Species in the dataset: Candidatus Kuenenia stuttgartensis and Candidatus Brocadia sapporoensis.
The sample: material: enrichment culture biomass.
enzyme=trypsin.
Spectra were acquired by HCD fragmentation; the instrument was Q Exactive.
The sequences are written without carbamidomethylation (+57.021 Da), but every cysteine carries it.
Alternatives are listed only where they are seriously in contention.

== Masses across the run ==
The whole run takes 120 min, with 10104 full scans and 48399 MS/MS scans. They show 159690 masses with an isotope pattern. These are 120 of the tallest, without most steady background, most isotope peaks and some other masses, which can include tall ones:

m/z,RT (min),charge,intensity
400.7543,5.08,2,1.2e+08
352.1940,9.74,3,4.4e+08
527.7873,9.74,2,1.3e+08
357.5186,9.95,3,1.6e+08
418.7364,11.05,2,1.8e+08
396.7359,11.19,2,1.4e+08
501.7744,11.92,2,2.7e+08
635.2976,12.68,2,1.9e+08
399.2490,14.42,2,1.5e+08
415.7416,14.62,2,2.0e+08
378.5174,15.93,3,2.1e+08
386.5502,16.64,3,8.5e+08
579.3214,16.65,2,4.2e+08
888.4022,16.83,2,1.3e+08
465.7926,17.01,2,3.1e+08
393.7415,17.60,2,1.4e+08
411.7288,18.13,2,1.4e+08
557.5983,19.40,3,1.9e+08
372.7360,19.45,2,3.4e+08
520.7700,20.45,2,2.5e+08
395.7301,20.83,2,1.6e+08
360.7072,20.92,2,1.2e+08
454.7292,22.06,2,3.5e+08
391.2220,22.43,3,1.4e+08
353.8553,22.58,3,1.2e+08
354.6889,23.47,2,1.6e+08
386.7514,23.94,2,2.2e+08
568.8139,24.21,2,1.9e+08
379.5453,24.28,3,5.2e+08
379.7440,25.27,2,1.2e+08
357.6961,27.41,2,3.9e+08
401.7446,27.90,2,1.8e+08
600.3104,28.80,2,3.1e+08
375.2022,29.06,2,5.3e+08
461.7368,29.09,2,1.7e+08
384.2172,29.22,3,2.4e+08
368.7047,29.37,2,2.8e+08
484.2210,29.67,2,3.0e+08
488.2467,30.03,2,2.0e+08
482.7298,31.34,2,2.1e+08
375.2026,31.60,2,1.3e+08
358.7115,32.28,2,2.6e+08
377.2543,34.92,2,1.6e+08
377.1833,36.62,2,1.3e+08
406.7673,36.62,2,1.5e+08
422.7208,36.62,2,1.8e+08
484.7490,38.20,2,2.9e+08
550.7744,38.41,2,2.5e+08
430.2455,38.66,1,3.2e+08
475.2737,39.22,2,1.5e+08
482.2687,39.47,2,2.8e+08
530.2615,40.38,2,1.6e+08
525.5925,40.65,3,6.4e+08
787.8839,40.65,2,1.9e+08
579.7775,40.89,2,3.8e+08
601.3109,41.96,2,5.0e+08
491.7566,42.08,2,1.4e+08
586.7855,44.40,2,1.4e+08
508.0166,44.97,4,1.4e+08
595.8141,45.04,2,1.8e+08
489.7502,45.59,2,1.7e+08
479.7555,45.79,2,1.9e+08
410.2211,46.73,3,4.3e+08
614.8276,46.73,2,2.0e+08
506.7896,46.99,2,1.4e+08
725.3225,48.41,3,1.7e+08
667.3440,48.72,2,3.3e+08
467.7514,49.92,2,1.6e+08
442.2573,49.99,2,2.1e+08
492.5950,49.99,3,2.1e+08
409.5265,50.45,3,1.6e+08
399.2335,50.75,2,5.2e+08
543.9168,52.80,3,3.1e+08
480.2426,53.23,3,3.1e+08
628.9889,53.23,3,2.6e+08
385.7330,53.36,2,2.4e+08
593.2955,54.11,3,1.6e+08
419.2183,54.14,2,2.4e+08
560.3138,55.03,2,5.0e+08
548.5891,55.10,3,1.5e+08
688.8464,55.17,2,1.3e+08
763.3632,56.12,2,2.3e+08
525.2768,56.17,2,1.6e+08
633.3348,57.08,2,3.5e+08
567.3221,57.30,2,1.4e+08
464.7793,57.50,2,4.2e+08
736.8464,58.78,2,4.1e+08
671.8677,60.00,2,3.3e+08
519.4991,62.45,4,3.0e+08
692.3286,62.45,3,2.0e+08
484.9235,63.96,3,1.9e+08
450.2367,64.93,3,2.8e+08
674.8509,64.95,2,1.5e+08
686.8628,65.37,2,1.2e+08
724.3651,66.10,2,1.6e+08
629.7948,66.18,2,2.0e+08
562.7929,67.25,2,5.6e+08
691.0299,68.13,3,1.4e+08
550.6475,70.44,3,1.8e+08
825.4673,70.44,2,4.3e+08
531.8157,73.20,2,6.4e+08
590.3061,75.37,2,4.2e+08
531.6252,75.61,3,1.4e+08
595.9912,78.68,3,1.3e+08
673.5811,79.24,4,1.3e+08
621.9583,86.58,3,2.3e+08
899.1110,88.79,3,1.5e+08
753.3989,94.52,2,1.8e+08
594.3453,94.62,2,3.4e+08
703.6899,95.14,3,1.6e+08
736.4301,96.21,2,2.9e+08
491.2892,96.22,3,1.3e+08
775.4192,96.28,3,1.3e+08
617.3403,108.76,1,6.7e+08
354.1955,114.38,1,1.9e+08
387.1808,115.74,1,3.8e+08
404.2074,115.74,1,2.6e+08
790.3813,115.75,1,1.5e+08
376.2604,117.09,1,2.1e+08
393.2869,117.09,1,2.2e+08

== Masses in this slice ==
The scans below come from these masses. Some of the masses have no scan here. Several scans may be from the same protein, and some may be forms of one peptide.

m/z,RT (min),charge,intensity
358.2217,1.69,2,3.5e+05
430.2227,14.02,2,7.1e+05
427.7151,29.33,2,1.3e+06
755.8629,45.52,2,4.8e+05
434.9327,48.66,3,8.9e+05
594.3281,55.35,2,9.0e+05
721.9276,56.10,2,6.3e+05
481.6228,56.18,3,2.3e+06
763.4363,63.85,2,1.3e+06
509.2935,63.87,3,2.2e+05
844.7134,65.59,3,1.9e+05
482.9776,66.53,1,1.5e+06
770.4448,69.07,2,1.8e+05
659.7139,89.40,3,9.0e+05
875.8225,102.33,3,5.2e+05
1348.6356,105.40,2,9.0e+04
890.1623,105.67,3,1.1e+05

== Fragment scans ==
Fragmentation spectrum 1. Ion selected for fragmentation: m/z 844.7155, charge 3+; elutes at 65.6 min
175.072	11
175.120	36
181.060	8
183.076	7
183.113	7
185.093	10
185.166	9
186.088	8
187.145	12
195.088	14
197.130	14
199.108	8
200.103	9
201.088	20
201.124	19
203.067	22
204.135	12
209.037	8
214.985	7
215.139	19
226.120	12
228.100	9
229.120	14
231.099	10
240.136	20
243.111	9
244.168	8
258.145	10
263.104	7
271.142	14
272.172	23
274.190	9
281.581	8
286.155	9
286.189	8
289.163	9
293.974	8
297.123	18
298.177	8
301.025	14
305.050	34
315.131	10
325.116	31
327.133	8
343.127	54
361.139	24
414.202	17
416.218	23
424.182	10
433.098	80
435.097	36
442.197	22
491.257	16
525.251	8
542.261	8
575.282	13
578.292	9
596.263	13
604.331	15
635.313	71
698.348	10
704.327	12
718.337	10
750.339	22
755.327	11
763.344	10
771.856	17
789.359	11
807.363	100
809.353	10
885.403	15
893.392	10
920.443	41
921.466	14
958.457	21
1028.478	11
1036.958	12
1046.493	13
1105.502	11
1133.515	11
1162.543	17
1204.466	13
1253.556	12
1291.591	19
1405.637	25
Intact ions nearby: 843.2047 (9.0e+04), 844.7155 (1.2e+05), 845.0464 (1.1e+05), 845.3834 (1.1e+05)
First choice: SDGTVWTWGHNEGGQLGDGSTTNR
Chance of being right: 99%
Alternatives: nothing close
Source protein: Fibronectin type-III domain-containing protein (rcc1_1, Q1PYN1, Kuenenia stuttgartiensis)
Explained peaks:
807.363: y8+
635.313: y6+
343.127: b4-H2O+
920.443: y9+
175.120: y1+
1405.637: y14+
361.139: b4+
203.067: b2+
442.197: b5-H2O+
750.339: y7+
240.136: int. GTV-H2O
1291.591: y13+
1162.543: y12+
771.856: y15++
414.202: int. QLGD
491.257: y4+
1036.958: y19++
789.359: y8-H2O+
175.072: a2+
763.344: y15-NH3++
893.392: y17++
258.145: int. GTV
243.111: int. GGQ
578.292: y5+
289.163: y2+

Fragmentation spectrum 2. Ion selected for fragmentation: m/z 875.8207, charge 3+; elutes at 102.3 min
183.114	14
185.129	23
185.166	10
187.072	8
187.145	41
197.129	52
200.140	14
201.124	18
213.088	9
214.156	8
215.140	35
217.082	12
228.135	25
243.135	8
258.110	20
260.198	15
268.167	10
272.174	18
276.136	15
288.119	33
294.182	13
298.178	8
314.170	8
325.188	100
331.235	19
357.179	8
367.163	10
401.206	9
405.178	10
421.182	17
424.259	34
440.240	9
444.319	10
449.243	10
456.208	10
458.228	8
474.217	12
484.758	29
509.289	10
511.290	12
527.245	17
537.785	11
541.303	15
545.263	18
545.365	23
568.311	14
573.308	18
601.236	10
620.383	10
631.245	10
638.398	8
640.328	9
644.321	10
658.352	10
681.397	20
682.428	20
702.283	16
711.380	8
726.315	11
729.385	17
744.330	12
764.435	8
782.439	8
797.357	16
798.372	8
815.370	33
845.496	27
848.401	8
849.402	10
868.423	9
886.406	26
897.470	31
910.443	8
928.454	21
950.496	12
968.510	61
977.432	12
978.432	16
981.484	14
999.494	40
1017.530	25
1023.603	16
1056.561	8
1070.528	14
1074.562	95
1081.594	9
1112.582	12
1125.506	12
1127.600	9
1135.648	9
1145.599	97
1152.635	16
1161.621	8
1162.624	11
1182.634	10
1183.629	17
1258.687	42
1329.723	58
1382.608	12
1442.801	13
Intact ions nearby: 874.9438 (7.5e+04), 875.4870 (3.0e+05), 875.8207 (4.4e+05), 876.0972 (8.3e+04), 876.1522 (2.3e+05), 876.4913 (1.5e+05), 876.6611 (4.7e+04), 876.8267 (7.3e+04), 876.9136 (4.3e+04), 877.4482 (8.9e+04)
First choice: LTPVQVSGLTDAIAIAGGDYHTIALK isolated at M+1
Chance of being right: 99%
Alternatives: nothing close
Source protein: Fibronectin type-III domain-containing protein (rcc1_1, Q1PYN1, Kuenenia stuttgartiensis)
Explained peaks:
325.188: int. PVQ
1145.599: y11+
1074.562: y10+
1329.723: y13+
197.129: b2-H2O+
1258.687: y12+
187.145: a2+
215.140: b2+
424.259: int. PVQV
288.119: int. TDA
845.496: y7+
1017.530: y9+
545.365: y5+
682.428: y6+
331.235: y3+
573.308: y11++
1183.629: b12+ isotope
260.198: y2+
568.311: int. PVQVSG
294.182: b3-H2O+
1442.801: y14+
511.290: int. PVQVS
537.785: y10++
620.383: b6-H2O+
1182.634: b12+
444.319: y4+
1127.600: y11-H2O+
401.206: int. LTDA
1056.561: y10-H2O+
638.398: b6+
782.439: b8+
764.435: b8-H2O+
298.178: int. TPV

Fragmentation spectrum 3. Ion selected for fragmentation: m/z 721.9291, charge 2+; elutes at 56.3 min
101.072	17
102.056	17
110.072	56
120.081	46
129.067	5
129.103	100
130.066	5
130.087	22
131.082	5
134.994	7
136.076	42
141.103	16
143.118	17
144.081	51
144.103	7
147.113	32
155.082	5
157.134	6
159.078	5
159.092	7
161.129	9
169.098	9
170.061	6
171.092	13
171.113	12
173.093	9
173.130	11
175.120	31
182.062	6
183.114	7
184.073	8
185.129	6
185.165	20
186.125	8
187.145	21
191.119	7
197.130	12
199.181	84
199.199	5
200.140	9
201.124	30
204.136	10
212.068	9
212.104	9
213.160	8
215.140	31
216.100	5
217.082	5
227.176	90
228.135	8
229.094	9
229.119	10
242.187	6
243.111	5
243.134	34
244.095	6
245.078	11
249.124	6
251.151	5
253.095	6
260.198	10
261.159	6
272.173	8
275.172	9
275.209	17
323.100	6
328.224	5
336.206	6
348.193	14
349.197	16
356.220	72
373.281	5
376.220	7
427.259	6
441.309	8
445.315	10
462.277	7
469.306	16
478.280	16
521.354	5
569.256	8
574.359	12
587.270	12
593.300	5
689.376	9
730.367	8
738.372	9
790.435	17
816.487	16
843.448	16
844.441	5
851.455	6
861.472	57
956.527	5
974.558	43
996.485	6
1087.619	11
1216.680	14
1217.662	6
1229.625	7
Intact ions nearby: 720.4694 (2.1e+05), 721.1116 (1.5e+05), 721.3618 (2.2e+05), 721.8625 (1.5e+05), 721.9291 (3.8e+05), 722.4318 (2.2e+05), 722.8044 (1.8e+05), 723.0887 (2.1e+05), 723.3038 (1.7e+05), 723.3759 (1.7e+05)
First choice: ILEIIATDEGIKK
Chance of being right: 99%
Alternatives: nothing close
Source protein: UPF0033 domain-containing protein (kustd2226, Q1PY50, Kuenenia stuttgartiensis)
Explained peaks:
129.103: y1-H2O+
227.176: b2+
199.181: a2+
356.220: b3+
861.472: y8+
974.558: y9+
147.113: y1+
130.087: y1-NH3+
275.209: y2+
102.056: Imm-E
790.435: y7+
469.306: b4+
1216.680: y11+
574.359: y5+
445.315: y4+
441.309: a4+
427.259: int. EIIA
844.441: y8-NH3+
328.224: a3+

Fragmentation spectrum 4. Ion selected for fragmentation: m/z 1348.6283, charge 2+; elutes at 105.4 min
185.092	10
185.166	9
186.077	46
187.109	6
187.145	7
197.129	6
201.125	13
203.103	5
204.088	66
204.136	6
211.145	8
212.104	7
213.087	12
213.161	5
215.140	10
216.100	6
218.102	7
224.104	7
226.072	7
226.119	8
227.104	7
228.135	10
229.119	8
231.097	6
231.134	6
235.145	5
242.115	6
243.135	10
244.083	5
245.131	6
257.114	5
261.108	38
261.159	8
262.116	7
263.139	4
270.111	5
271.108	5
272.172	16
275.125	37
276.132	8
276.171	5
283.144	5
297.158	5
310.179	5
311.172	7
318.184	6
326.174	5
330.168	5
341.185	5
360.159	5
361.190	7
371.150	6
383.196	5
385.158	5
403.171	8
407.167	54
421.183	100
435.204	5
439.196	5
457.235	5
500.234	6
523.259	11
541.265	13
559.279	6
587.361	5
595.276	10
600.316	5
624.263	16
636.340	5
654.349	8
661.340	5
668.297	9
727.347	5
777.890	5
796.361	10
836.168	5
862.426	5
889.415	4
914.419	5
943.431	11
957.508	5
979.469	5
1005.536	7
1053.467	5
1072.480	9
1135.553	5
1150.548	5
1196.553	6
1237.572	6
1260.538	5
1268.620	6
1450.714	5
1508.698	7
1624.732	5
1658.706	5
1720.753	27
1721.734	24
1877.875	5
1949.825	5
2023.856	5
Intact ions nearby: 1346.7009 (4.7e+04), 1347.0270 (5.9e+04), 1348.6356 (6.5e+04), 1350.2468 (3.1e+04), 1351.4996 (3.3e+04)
First choice: unassigned

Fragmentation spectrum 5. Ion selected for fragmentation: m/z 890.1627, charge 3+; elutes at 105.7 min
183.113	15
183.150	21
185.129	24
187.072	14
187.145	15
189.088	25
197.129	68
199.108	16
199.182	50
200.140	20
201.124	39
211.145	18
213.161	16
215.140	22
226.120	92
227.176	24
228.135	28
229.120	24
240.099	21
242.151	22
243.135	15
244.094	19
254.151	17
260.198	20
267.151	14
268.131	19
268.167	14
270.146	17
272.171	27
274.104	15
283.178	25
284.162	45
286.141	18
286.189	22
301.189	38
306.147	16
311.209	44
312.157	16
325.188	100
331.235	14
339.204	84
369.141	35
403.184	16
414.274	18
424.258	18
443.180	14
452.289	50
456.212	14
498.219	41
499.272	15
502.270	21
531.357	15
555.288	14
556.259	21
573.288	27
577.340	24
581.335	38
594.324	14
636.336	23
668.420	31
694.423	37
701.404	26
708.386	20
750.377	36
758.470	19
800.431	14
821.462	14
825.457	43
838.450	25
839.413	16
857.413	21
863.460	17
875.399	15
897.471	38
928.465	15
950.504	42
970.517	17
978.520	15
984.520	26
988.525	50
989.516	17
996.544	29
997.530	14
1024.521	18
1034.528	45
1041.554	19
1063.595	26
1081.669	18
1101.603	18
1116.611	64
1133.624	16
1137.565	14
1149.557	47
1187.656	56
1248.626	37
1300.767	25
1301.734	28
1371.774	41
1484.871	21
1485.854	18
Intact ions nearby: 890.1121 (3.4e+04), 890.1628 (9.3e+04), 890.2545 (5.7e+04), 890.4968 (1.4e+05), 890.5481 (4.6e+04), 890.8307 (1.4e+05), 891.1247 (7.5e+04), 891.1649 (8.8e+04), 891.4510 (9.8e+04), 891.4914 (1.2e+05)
First choice: STPVQVSGLTDVIAIAGEYVHTVALK
Chance of being right: 90%
Alternatives: nothing close
Source protein: Fibronectin type-III domain-containing protein (rcc1_1, Q1PYN1, Kuenenia stuttgartiensis)
Explained peaks:
1116.611: y10+
1187.656: y11+
1371.774: y13+
668.420: y6+
189.088: b2+
1484.871: y14+
260.198: y2+
268.131: b3-H2O+
1041.554: y9-H2O+
286.141: b3+
970.517: b10+
1133.624: y22-H2O++
531.357: y5+
331.235: y3+
594.324: y11++

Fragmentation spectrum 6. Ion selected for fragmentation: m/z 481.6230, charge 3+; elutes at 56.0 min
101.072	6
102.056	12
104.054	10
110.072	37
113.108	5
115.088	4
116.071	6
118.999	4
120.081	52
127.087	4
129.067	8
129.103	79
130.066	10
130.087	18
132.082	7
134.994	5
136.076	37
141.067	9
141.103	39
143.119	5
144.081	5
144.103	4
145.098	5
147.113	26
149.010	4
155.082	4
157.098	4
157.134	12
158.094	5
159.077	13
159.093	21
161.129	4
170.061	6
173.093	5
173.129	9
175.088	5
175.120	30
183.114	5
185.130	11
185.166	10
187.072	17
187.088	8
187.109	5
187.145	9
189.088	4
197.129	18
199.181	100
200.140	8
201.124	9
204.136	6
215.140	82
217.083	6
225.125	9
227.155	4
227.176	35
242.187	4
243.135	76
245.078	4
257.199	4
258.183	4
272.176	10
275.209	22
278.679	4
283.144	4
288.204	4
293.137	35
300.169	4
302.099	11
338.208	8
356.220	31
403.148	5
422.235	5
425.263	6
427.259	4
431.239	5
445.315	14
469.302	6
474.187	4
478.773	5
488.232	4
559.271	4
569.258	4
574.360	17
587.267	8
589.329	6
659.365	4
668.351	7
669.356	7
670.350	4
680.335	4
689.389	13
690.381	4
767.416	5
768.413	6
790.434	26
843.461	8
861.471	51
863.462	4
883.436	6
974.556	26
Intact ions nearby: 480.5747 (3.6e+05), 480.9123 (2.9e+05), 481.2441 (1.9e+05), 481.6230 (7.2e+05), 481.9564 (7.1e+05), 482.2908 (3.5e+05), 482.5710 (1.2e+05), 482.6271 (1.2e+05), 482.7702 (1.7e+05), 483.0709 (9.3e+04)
Same neutral mass as scan 3, at another charge and at about the same time. The peaks in common include that scan's b4+, y1+, y2+, y4+, y5+, y7+, y8+ and y9+.
First choice: ILEIIATDEGIKK
Chance of being right: 99%
Alternatives: nothing close
Source protein: UPF0033 domain-containing protein (kustd2226, Q1PY50, Kuenenia stuttgartiensis)
Explained peaks:
199.181: a2+
129.103: y1-H2O+
861.471: y8+
227.176: b2+
356.220: b3+
974.556: y9+
790.434: y7+
147.113: y1+
275.209: y2+
130.087: y1-NH3+
574.360: y5+
445.315: y4+
689.389: y6+
102.056: Imm-E
302.099: int. DEG
843.461: y8-H2O+
338.208: b3-H2O+
469.302: b4+
431.239: y8++
478.773: y9-H2O++
403.148: int. TDEG
422.235: y8-H2O++
427.259: int. EIIA
257.199: y2-H2O+
258.183: y2-NH3+
278.679: y5-H2O++

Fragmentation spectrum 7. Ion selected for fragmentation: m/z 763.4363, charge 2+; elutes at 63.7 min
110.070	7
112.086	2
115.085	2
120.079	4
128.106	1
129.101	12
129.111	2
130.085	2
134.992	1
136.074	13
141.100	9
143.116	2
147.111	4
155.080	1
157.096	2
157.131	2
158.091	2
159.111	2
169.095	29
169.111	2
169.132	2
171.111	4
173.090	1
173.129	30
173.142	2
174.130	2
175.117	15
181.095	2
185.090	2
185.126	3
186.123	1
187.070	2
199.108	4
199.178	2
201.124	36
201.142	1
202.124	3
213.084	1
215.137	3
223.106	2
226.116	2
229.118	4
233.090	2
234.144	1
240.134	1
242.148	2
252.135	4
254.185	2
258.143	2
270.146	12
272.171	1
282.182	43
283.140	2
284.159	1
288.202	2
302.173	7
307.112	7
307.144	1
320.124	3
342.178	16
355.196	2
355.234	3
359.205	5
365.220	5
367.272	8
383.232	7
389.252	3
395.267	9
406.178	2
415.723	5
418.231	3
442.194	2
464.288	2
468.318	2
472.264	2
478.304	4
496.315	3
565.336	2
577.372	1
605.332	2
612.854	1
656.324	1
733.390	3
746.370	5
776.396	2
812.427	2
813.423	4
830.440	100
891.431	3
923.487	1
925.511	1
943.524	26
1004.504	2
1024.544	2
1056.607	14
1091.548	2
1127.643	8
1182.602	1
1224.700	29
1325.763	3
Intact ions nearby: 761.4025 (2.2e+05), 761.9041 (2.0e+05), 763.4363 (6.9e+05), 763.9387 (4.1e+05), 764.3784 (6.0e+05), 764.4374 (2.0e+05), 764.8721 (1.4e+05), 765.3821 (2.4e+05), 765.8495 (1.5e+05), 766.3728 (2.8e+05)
First choice: TVTPALLPSQETLR
Chance of being right: 99%
Alternatives: nothing close
Source protein: Membrane protein insertase YidC (YidC, Q1PZG1, Kuenenia stuttgartiensis)
Explained peaks:
830.440: y7+
282.182: int. PAL
201.124: b2+
173.129: a2+
1224.700: y11+
943.524: y8+
175.117: y1+
1056.607: y9+
270.146: int. TPA
395.267: int. PALL
1127.643: y10+
383.232: int. TPAL
302.173: b3+
415.723: y7++
199.108: int. TP
252.135: int. TPA-H2O
733.390: y6+
389.252: y3+
174.130: a2+ isotope
158.091: y1-NH3+
565.336: b6-H2O+
812.427: y7-H2O+
442.194: int. PSQE
288.202: y2+
112.086: Imm-R-NH3
472.264: y8++
284.159: b3-H2O+
612.854: y11++
925.511: y8-H2O+
656.324: int. PSQETL

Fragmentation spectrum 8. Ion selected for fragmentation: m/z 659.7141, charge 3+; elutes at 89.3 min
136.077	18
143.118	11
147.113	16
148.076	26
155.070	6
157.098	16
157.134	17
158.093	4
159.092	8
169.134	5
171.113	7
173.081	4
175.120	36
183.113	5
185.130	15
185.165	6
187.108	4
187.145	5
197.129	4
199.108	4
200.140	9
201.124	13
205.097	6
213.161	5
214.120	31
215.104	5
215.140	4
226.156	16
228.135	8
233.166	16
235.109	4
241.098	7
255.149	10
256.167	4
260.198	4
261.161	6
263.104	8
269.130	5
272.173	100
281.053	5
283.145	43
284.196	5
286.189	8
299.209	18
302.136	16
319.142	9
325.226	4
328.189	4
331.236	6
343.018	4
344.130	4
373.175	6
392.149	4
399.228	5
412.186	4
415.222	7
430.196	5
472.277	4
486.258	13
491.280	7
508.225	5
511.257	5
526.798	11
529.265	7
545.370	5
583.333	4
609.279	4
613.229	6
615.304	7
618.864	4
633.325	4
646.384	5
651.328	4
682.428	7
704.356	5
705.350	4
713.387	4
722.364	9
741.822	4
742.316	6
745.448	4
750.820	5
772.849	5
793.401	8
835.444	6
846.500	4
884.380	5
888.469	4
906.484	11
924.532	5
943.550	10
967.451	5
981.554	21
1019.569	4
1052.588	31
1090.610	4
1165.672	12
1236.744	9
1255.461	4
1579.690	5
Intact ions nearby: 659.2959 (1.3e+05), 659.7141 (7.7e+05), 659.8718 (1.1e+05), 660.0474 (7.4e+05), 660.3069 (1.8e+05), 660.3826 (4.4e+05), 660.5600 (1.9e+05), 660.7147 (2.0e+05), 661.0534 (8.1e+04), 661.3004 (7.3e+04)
First choice: VGGLSDVIAIAGGNAHTIALK
Chance of being right: 99%
Alternatives: nothing close
Source protein: Fibronectin type-III domain-containing protein (rcc1_1, Q1PYN1, Kuenenia stuttgartiensis)
Explained peaks:
214.120: b3+
1052.588: y11+
981.554: y10+
157.098: b2+
147.113: y1+
302.136: int. SDV
1165.672: y12+
526.798: y11++
228.135: int. GGL
529.265: b6+
415.222: int. LSDV
491.280: y10++
682.428: y6+
373.175: int. GLSD
331.236: y3+
511.257: b6-H2O+
545.370: y5+
399.228: int. DVIA
284.196: int. VIA
924.532: y9+
618.864: y13++
260.198: y2+
256.167: int. AIA
328.189: int. DVI

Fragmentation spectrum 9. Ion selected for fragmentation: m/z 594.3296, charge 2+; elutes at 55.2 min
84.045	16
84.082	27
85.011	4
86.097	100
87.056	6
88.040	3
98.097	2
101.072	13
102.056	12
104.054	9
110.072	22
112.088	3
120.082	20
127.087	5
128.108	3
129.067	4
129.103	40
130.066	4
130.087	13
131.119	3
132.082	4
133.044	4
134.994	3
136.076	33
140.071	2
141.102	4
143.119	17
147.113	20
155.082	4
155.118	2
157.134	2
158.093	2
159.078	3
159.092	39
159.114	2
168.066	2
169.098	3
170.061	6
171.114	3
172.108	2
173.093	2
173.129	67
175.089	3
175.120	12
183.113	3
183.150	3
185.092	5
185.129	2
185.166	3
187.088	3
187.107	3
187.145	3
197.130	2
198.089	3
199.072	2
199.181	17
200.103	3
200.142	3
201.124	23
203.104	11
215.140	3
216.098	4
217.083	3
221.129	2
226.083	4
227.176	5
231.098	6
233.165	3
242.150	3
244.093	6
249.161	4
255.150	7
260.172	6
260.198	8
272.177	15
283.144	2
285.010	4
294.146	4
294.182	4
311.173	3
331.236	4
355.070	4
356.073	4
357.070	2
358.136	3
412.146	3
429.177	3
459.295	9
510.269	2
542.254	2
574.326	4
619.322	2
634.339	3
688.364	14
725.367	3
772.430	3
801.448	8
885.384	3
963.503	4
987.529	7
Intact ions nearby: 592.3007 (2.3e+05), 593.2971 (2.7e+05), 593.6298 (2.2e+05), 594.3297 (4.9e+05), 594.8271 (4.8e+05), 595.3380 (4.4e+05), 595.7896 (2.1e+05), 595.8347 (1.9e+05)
First choice: TVWINDGAALK
Chance of being right: 99%
Alternatives: nothing close
Source protein: Membrane protein insertase YidC (YidC, Q1PZG1, Kuenenia stuttgartiensis)
Explained peaks:
86.097: Imm-L/I
173.129: a2+
129.103: y1-H2O+
159.092: Imm-W
84.082: Imm-K-NH3
201.124: b2+
147.113: y1+
688.364: y7+
130.087: y1-NH3+
459.295: y5+
801.448: y8+
260.198: y2+
987.529: y9+
87.056: Imm-N
244.093: int. DGA
331.236: y3+
574.326: y6+
358.136: int. NDGA
183.113: b2-H2O+
88.040: Imm-D
200.103: int. GAA

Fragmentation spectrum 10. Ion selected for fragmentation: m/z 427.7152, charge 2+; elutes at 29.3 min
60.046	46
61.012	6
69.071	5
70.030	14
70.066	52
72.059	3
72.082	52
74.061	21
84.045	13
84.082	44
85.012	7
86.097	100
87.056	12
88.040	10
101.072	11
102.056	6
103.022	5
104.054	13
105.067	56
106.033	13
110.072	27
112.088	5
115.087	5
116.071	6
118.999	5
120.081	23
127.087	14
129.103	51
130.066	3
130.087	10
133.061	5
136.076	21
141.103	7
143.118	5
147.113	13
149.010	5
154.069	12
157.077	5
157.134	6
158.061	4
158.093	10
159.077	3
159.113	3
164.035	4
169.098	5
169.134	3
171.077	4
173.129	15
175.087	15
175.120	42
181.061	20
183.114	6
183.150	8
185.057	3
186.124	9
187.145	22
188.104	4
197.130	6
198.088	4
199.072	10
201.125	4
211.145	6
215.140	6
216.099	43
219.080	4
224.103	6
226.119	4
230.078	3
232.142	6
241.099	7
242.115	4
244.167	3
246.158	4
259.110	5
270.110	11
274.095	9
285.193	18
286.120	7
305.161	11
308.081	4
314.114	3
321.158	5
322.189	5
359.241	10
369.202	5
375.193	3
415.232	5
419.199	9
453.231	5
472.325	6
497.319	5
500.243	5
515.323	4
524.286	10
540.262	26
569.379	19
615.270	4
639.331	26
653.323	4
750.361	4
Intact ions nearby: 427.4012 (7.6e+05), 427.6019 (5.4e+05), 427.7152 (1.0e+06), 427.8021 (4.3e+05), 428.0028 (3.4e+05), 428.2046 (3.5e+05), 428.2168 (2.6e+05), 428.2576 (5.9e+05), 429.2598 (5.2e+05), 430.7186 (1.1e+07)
First choice: SQVSMFR
Chance of being right: 99%
Alternatives: nothing close
Source protein: Membrane protein insertase YidC (YidC, Q1PZG1, Kuenenia stuttgartiensis)
Explained peaks:
72.082: Imm-V
60.046: a1+
216.099: b2+
175.120: y1+
639.331: y5+
540.262: y4+
120.081: Imm-F
104.054: Imm-M
84.045: Imm-Q-NH3
101.072: Imm-Q
305.161: y2-NH3+
199.072: b2-NH3+
158.093: y1-NH3+
419.199: precursor-NH3++
322.189: y2+
453.231: y3+
112.088: Imm-R-NH3
750.361: y6-NH3+
188.104: a2+
198.088: b2-H2O+
375.193: y6-H2O++

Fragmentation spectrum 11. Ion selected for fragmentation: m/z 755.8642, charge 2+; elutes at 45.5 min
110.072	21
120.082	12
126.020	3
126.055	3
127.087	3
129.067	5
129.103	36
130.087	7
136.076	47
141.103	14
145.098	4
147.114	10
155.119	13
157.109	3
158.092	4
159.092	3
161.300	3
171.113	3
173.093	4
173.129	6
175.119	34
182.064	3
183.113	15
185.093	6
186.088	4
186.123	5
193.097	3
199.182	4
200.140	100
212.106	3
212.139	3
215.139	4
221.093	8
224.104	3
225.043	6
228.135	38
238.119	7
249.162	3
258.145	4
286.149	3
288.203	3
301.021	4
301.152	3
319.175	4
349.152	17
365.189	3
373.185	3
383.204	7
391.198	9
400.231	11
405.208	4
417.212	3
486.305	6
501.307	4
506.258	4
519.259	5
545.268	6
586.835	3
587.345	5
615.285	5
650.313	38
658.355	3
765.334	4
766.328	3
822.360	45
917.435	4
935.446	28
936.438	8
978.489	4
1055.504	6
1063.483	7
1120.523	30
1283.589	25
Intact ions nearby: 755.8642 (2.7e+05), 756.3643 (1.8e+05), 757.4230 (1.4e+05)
First choice: NIYGQLGDGSTTER
Chance of being right: 99%
Alternatives: nothing close
Source protein: Fibronectin type-III domain-containing protein (rcc1_1, Q1PYN1, Kuenenia stuttgartiensis)
Explained peaks:
200.140: a2+
136.076: Imm-Y
822.360: y8+
228.135: b2+
650.313: y6+
175.119: y1+
1120.523: y11+
935.446: y9+
1283.589: y12+
349.152: int. YGQ
391.198: b3+
221.093: int. YG
405.208: y3+
186.088: int. GQ
506.258: y4+
158.092: y1-NH3+
765.334: y7+
917.435: y9-H2O+
193.097: int. YG-CO
373.185: b3-H2O+
171.113: int. LG
286.149: y2-H2O+
157.109: y1-H2O+

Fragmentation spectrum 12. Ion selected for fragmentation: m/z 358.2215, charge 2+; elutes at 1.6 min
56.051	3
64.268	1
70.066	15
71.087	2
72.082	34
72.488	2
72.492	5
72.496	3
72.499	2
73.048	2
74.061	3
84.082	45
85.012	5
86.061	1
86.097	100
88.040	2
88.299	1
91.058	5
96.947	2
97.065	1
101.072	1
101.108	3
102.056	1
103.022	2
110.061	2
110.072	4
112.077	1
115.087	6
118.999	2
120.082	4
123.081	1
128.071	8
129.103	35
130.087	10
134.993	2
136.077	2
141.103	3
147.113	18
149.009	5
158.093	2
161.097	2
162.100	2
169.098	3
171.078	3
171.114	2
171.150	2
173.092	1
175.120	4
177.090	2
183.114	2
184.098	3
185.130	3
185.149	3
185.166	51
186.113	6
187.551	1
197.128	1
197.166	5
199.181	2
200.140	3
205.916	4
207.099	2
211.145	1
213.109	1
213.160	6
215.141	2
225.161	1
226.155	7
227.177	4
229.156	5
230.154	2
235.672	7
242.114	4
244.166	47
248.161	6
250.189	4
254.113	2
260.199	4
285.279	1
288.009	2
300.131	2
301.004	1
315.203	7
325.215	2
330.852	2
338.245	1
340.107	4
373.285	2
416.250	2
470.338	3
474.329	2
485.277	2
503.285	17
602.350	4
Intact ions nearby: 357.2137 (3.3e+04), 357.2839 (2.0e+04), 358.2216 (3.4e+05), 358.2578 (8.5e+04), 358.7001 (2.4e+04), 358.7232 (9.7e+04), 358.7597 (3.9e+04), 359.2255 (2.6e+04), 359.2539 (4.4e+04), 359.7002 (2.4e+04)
First choice: LVSTAPK
Chance of being right: 95%
Alternatives: nothing close
Source protein: Membrane protein insertase YidC (YidC, Q1PZG1, Kuenenia stuttgartiensis)
Explained peaks:
86.097: Imm-L/I
185.166: a2+
244.166: y2+
84.082: Imm-K-NH3
129.103: y1-H2O+
72.082: Imm-V
147.113: y1+
503.285: y5+
70.066: Imm-P
130.087: y1-NH3+
226.155: y2-H2O+
315.203: y3+
213.160: b2+
602.350: y6+
74.061: Imm-T
141.103: int. AP-CO
101.108: Imm-K
169.098: int. AP
485.277: y5-H2O+
416.250: y4+
173.092: int. TA

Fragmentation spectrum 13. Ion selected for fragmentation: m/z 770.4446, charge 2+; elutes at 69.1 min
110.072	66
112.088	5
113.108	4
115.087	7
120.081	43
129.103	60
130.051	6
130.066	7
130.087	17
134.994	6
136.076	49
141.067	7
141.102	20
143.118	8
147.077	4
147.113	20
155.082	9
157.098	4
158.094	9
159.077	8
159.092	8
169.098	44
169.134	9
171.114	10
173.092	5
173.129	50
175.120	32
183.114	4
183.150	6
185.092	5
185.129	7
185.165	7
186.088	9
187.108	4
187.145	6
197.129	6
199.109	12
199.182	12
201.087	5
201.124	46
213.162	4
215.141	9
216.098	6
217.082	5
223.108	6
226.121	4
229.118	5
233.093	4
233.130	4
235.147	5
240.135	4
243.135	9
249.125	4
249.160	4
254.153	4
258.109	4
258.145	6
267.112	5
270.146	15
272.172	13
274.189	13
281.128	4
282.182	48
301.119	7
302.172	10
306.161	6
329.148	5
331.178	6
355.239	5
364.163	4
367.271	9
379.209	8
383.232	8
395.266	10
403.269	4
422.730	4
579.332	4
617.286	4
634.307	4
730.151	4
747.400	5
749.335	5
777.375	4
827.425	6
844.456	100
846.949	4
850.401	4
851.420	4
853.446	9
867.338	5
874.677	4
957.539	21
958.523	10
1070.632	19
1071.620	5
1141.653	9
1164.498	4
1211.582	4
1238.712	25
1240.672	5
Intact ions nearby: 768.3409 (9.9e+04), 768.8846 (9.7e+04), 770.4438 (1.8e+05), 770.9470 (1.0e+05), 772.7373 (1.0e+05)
Compared with scan 7, the neutral mass is about 14.02 Da heavier. Recurring here: scan 7's b2+, b3+ and y1+. Shifted by that mass, divided by the ion's charge: scan 7's y6+ to 747.400, y7+ to 844.456, y7++ to 422.730, y8+ to 957.539, y9+ to 1070.632.
First choice: TVTPALLPSQE[Methyl]TLR
Chance of being right: 65%
Alternatives: another sequence or form (prob. 35%)
Source protein: Membrane protein insertase YidC (YidC, Q1PZG1, Kuenenia stuttgartiensis), if the peptide is right
Explained peaks:
844.456: y7+
173.129: a2+
282.182: int. PAL
201.124: b2+
175.120: y1+
1238.712: y11+
957.539: y8+
1070.632: y9+
270.146: int. TPA
395.266: int. PALL
302.172: b3+
158.094: y1-NH3+
1141.653: y10+
383.232: int. TPAL
827.425: y7-NH3+
112.088: Imm-R-NH3
747.400: y6+
183.114: b2-H2O+
422.730: y7++

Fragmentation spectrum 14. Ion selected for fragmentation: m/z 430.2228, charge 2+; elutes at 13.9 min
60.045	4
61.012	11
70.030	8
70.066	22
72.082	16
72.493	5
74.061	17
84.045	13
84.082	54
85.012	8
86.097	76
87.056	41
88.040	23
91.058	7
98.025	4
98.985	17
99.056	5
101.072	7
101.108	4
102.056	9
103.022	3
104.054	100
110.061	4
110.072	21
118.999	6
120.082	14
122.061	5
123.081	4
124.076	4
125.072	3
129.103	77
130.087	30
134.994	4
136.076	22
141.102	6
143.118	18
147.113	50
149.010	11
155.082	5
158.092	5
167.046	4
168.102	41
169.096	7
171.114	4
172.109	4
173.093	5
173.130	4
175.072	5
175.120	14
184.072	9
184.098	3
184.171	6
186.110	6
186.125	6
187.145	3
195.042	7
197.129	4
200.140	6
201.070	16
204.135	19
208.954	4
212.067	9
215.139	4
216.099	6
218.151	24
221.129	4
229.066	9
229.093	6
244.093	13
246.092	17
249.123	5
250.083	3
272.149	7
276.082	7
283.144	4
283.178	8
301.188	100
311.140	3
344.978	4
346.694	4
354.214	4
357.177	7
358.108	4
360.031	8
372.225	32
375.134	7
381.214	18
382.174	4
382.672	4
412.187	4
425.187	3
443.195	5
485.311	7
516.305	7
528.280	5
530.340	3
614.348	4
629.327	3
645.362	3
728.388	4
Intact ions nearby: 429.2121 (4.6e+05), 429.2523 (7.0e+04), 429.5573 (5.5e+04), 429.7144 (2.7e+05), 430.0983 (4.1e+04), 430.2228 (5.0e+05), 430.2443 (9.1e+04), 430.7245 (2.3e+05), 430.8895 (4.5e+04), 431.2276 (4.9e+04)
First choice: MNEIAPGK
Chance of being right: 99%
Alternatives: nothing close
Source protein: UPF0033 domain-containing protein (kustd2226, Q1PY50, Kuenenia stuttgartiensis)
Explained peaks:
104.054: Imm-M
301.188: y3+
129.103: y1-H2O+
86.097: Imm-L/I
84.082: Imm-K-NH3
147.113: y1+
87.056: Imm-N
372.225: y4+
130.087: y1-NH3+
70.066: Imm-P
204.135: y2+
246.092: b2+
84.045: Imm-E-H2O
229.066: b2-NH3+
102.056: Imm-E
283.178: y3-H2O+
485.311: y5+
357.177: int. NEI
375.134: b3+
186.125: y2-H2O+
614.348: y6+
101.108: Imm-K
358.108: b3-NH3+
354.214: y4-H2O+
728.388: y7+

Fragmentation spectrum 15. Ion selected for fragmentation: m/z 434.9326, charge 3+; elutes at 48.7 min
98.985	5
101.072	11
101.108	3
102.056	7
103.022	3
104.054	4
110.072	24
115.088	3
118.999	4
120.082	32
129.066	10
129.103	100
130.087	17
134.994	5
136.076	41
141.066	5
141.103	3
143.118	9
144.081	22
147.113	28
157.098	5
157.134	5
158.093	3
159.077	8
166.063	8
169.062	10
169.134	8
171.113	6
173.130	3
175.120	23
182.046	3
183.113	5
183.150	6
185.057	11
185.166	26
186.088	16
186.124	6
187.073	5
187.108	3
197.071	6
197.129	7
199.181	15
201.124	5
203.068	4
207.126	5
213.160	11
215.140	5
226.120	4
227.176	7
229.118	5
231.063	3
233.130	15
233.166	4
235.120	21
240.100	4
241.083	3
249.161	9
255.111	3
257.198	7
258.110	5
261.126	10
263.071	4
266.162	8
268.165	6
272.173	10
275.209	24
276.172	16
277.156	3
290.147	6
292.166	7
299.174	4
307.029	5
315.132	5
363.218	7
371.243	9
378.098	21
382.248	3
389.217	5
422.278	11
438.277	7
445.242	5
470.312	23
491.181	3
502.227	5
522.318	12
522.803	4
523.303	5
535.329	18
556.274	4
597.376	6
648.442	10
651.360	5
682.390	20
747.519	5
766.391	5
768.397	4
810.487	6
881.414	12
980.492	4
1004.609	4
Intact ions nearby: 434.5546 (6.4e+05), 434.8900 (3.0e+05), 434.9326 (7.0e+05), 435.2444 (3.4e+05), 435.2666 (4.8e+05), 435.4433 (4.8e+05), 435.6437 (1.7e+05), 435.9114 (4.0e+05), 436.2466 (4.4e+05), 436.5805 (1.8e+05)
First choice: IGQEQVLLFKK
Chance of being right: 95%
Alternatives: nothing close
Source protein: Membrane protein insertase YidC (YidC, Q1PZG1, Kuenenia stuttgartiensis)
Explained peaks:
129.103: y1-H2O+
120.082: Imm-F
147.113: y1+
275.209: y2+
130.087: y1-NH3+
422.278: y3+
101.072: Imm-Q
648.442: y5+
143.118: a2+
257.198: y2-H2O+
102.056: Imm-E
171.113: b2+
747.519: y6+
1004.609: y8+
299.174: b3+
556.274: b5+
101.108: Imm-K
Likely co-fragmented peptide: VLIVDDEPHIR (3+, m/z 435.91): y1+ 175.120, b2+ 213.160, y4+ 522.318, y5+ 651.360, y6+ 766.391, y7+ 881.414

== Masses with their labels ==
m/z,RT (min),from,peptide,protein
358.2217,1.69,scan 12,LVSTAPK,YidC
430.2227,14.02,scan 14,MNEIAPGK,UPF0033 domain-containing protein (Q1PY50)
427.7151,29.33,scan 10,SQVSMFR,YidC
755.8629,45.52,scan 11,NIYGQLGDGSTTER,Fibronectin type-III domain-containing protein (Q1PYN1)
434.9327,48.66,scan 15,IGQEQVLLFKK,YidC
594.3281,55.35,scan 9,TVWINDGAALK,YidC
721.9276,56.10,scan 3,ILEIIATDEGIKK,UPF0033 domain-containing protein (Q1PY50)
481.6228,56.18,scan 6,ILEIIATDEGIKK,UPF0033 domain-containing protein (Q1PY50)
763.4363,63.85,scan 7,TVTPALLPSQETLR,YidC
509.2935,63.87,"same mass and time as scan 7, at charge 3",TVTPALLPSQETLR,YidC
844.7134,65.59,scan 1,SDGTVWTWGHNEGGQLGDGSTTNR,Fibronectin type-III domain-containing protein (Q1PYN1)
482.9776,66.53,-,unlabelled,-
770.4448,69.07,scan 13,TVTPALLPSQE[Methyl]TLR (uncertain),"YidC, if the peptide is right"
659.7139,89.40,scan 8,VGGLSDVIAIAGGNAHTIALK,Fibronectin type-III domain-containing protein (Q1PYN1)
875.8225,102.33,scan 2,LTPVQVSGLTDAIAIAGGDYHTIALK isolated at M+1,Fibronectin type-III domain-containing protein (Q1PYN1)
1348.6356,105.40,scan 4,unlabelled,-
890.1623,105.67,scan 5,STPVQVSGLTDVIAIAGEYVHTVALK,Fibronectin type-III domain-containing protein (Q1PYN1)

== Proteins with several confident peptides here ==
- Scans 1, 2, 5, 8 and 11: 5 peptides of Fibronectin type-III domain-containing protein (rcc1_1, Q1PYN1, Kuenenia stuttgartiensis). These scans cover residues 289-309, 360-383, 868-881, 1180-1205 and 1280-1305 of its 1413 residues.
- Scans 3, 6 and 14: 2 peptides of UPF0033 domain-containing protein (kustd2226, Q1PY50, Kuenenia stuttgartiensis). These scans cover residues 37-57 of its 88 residues.
- Scans 7, 9, 10, 12 and 15: 5 peptides of Membrane protein insertase YidC (YidC, Q1PZG1, Kuenenia stuttgartiensis). These scans cover residues 54-67, 85-95, 226-232, 380-386 and 408-418 of its 563 residues. Scan 13 may belong here too.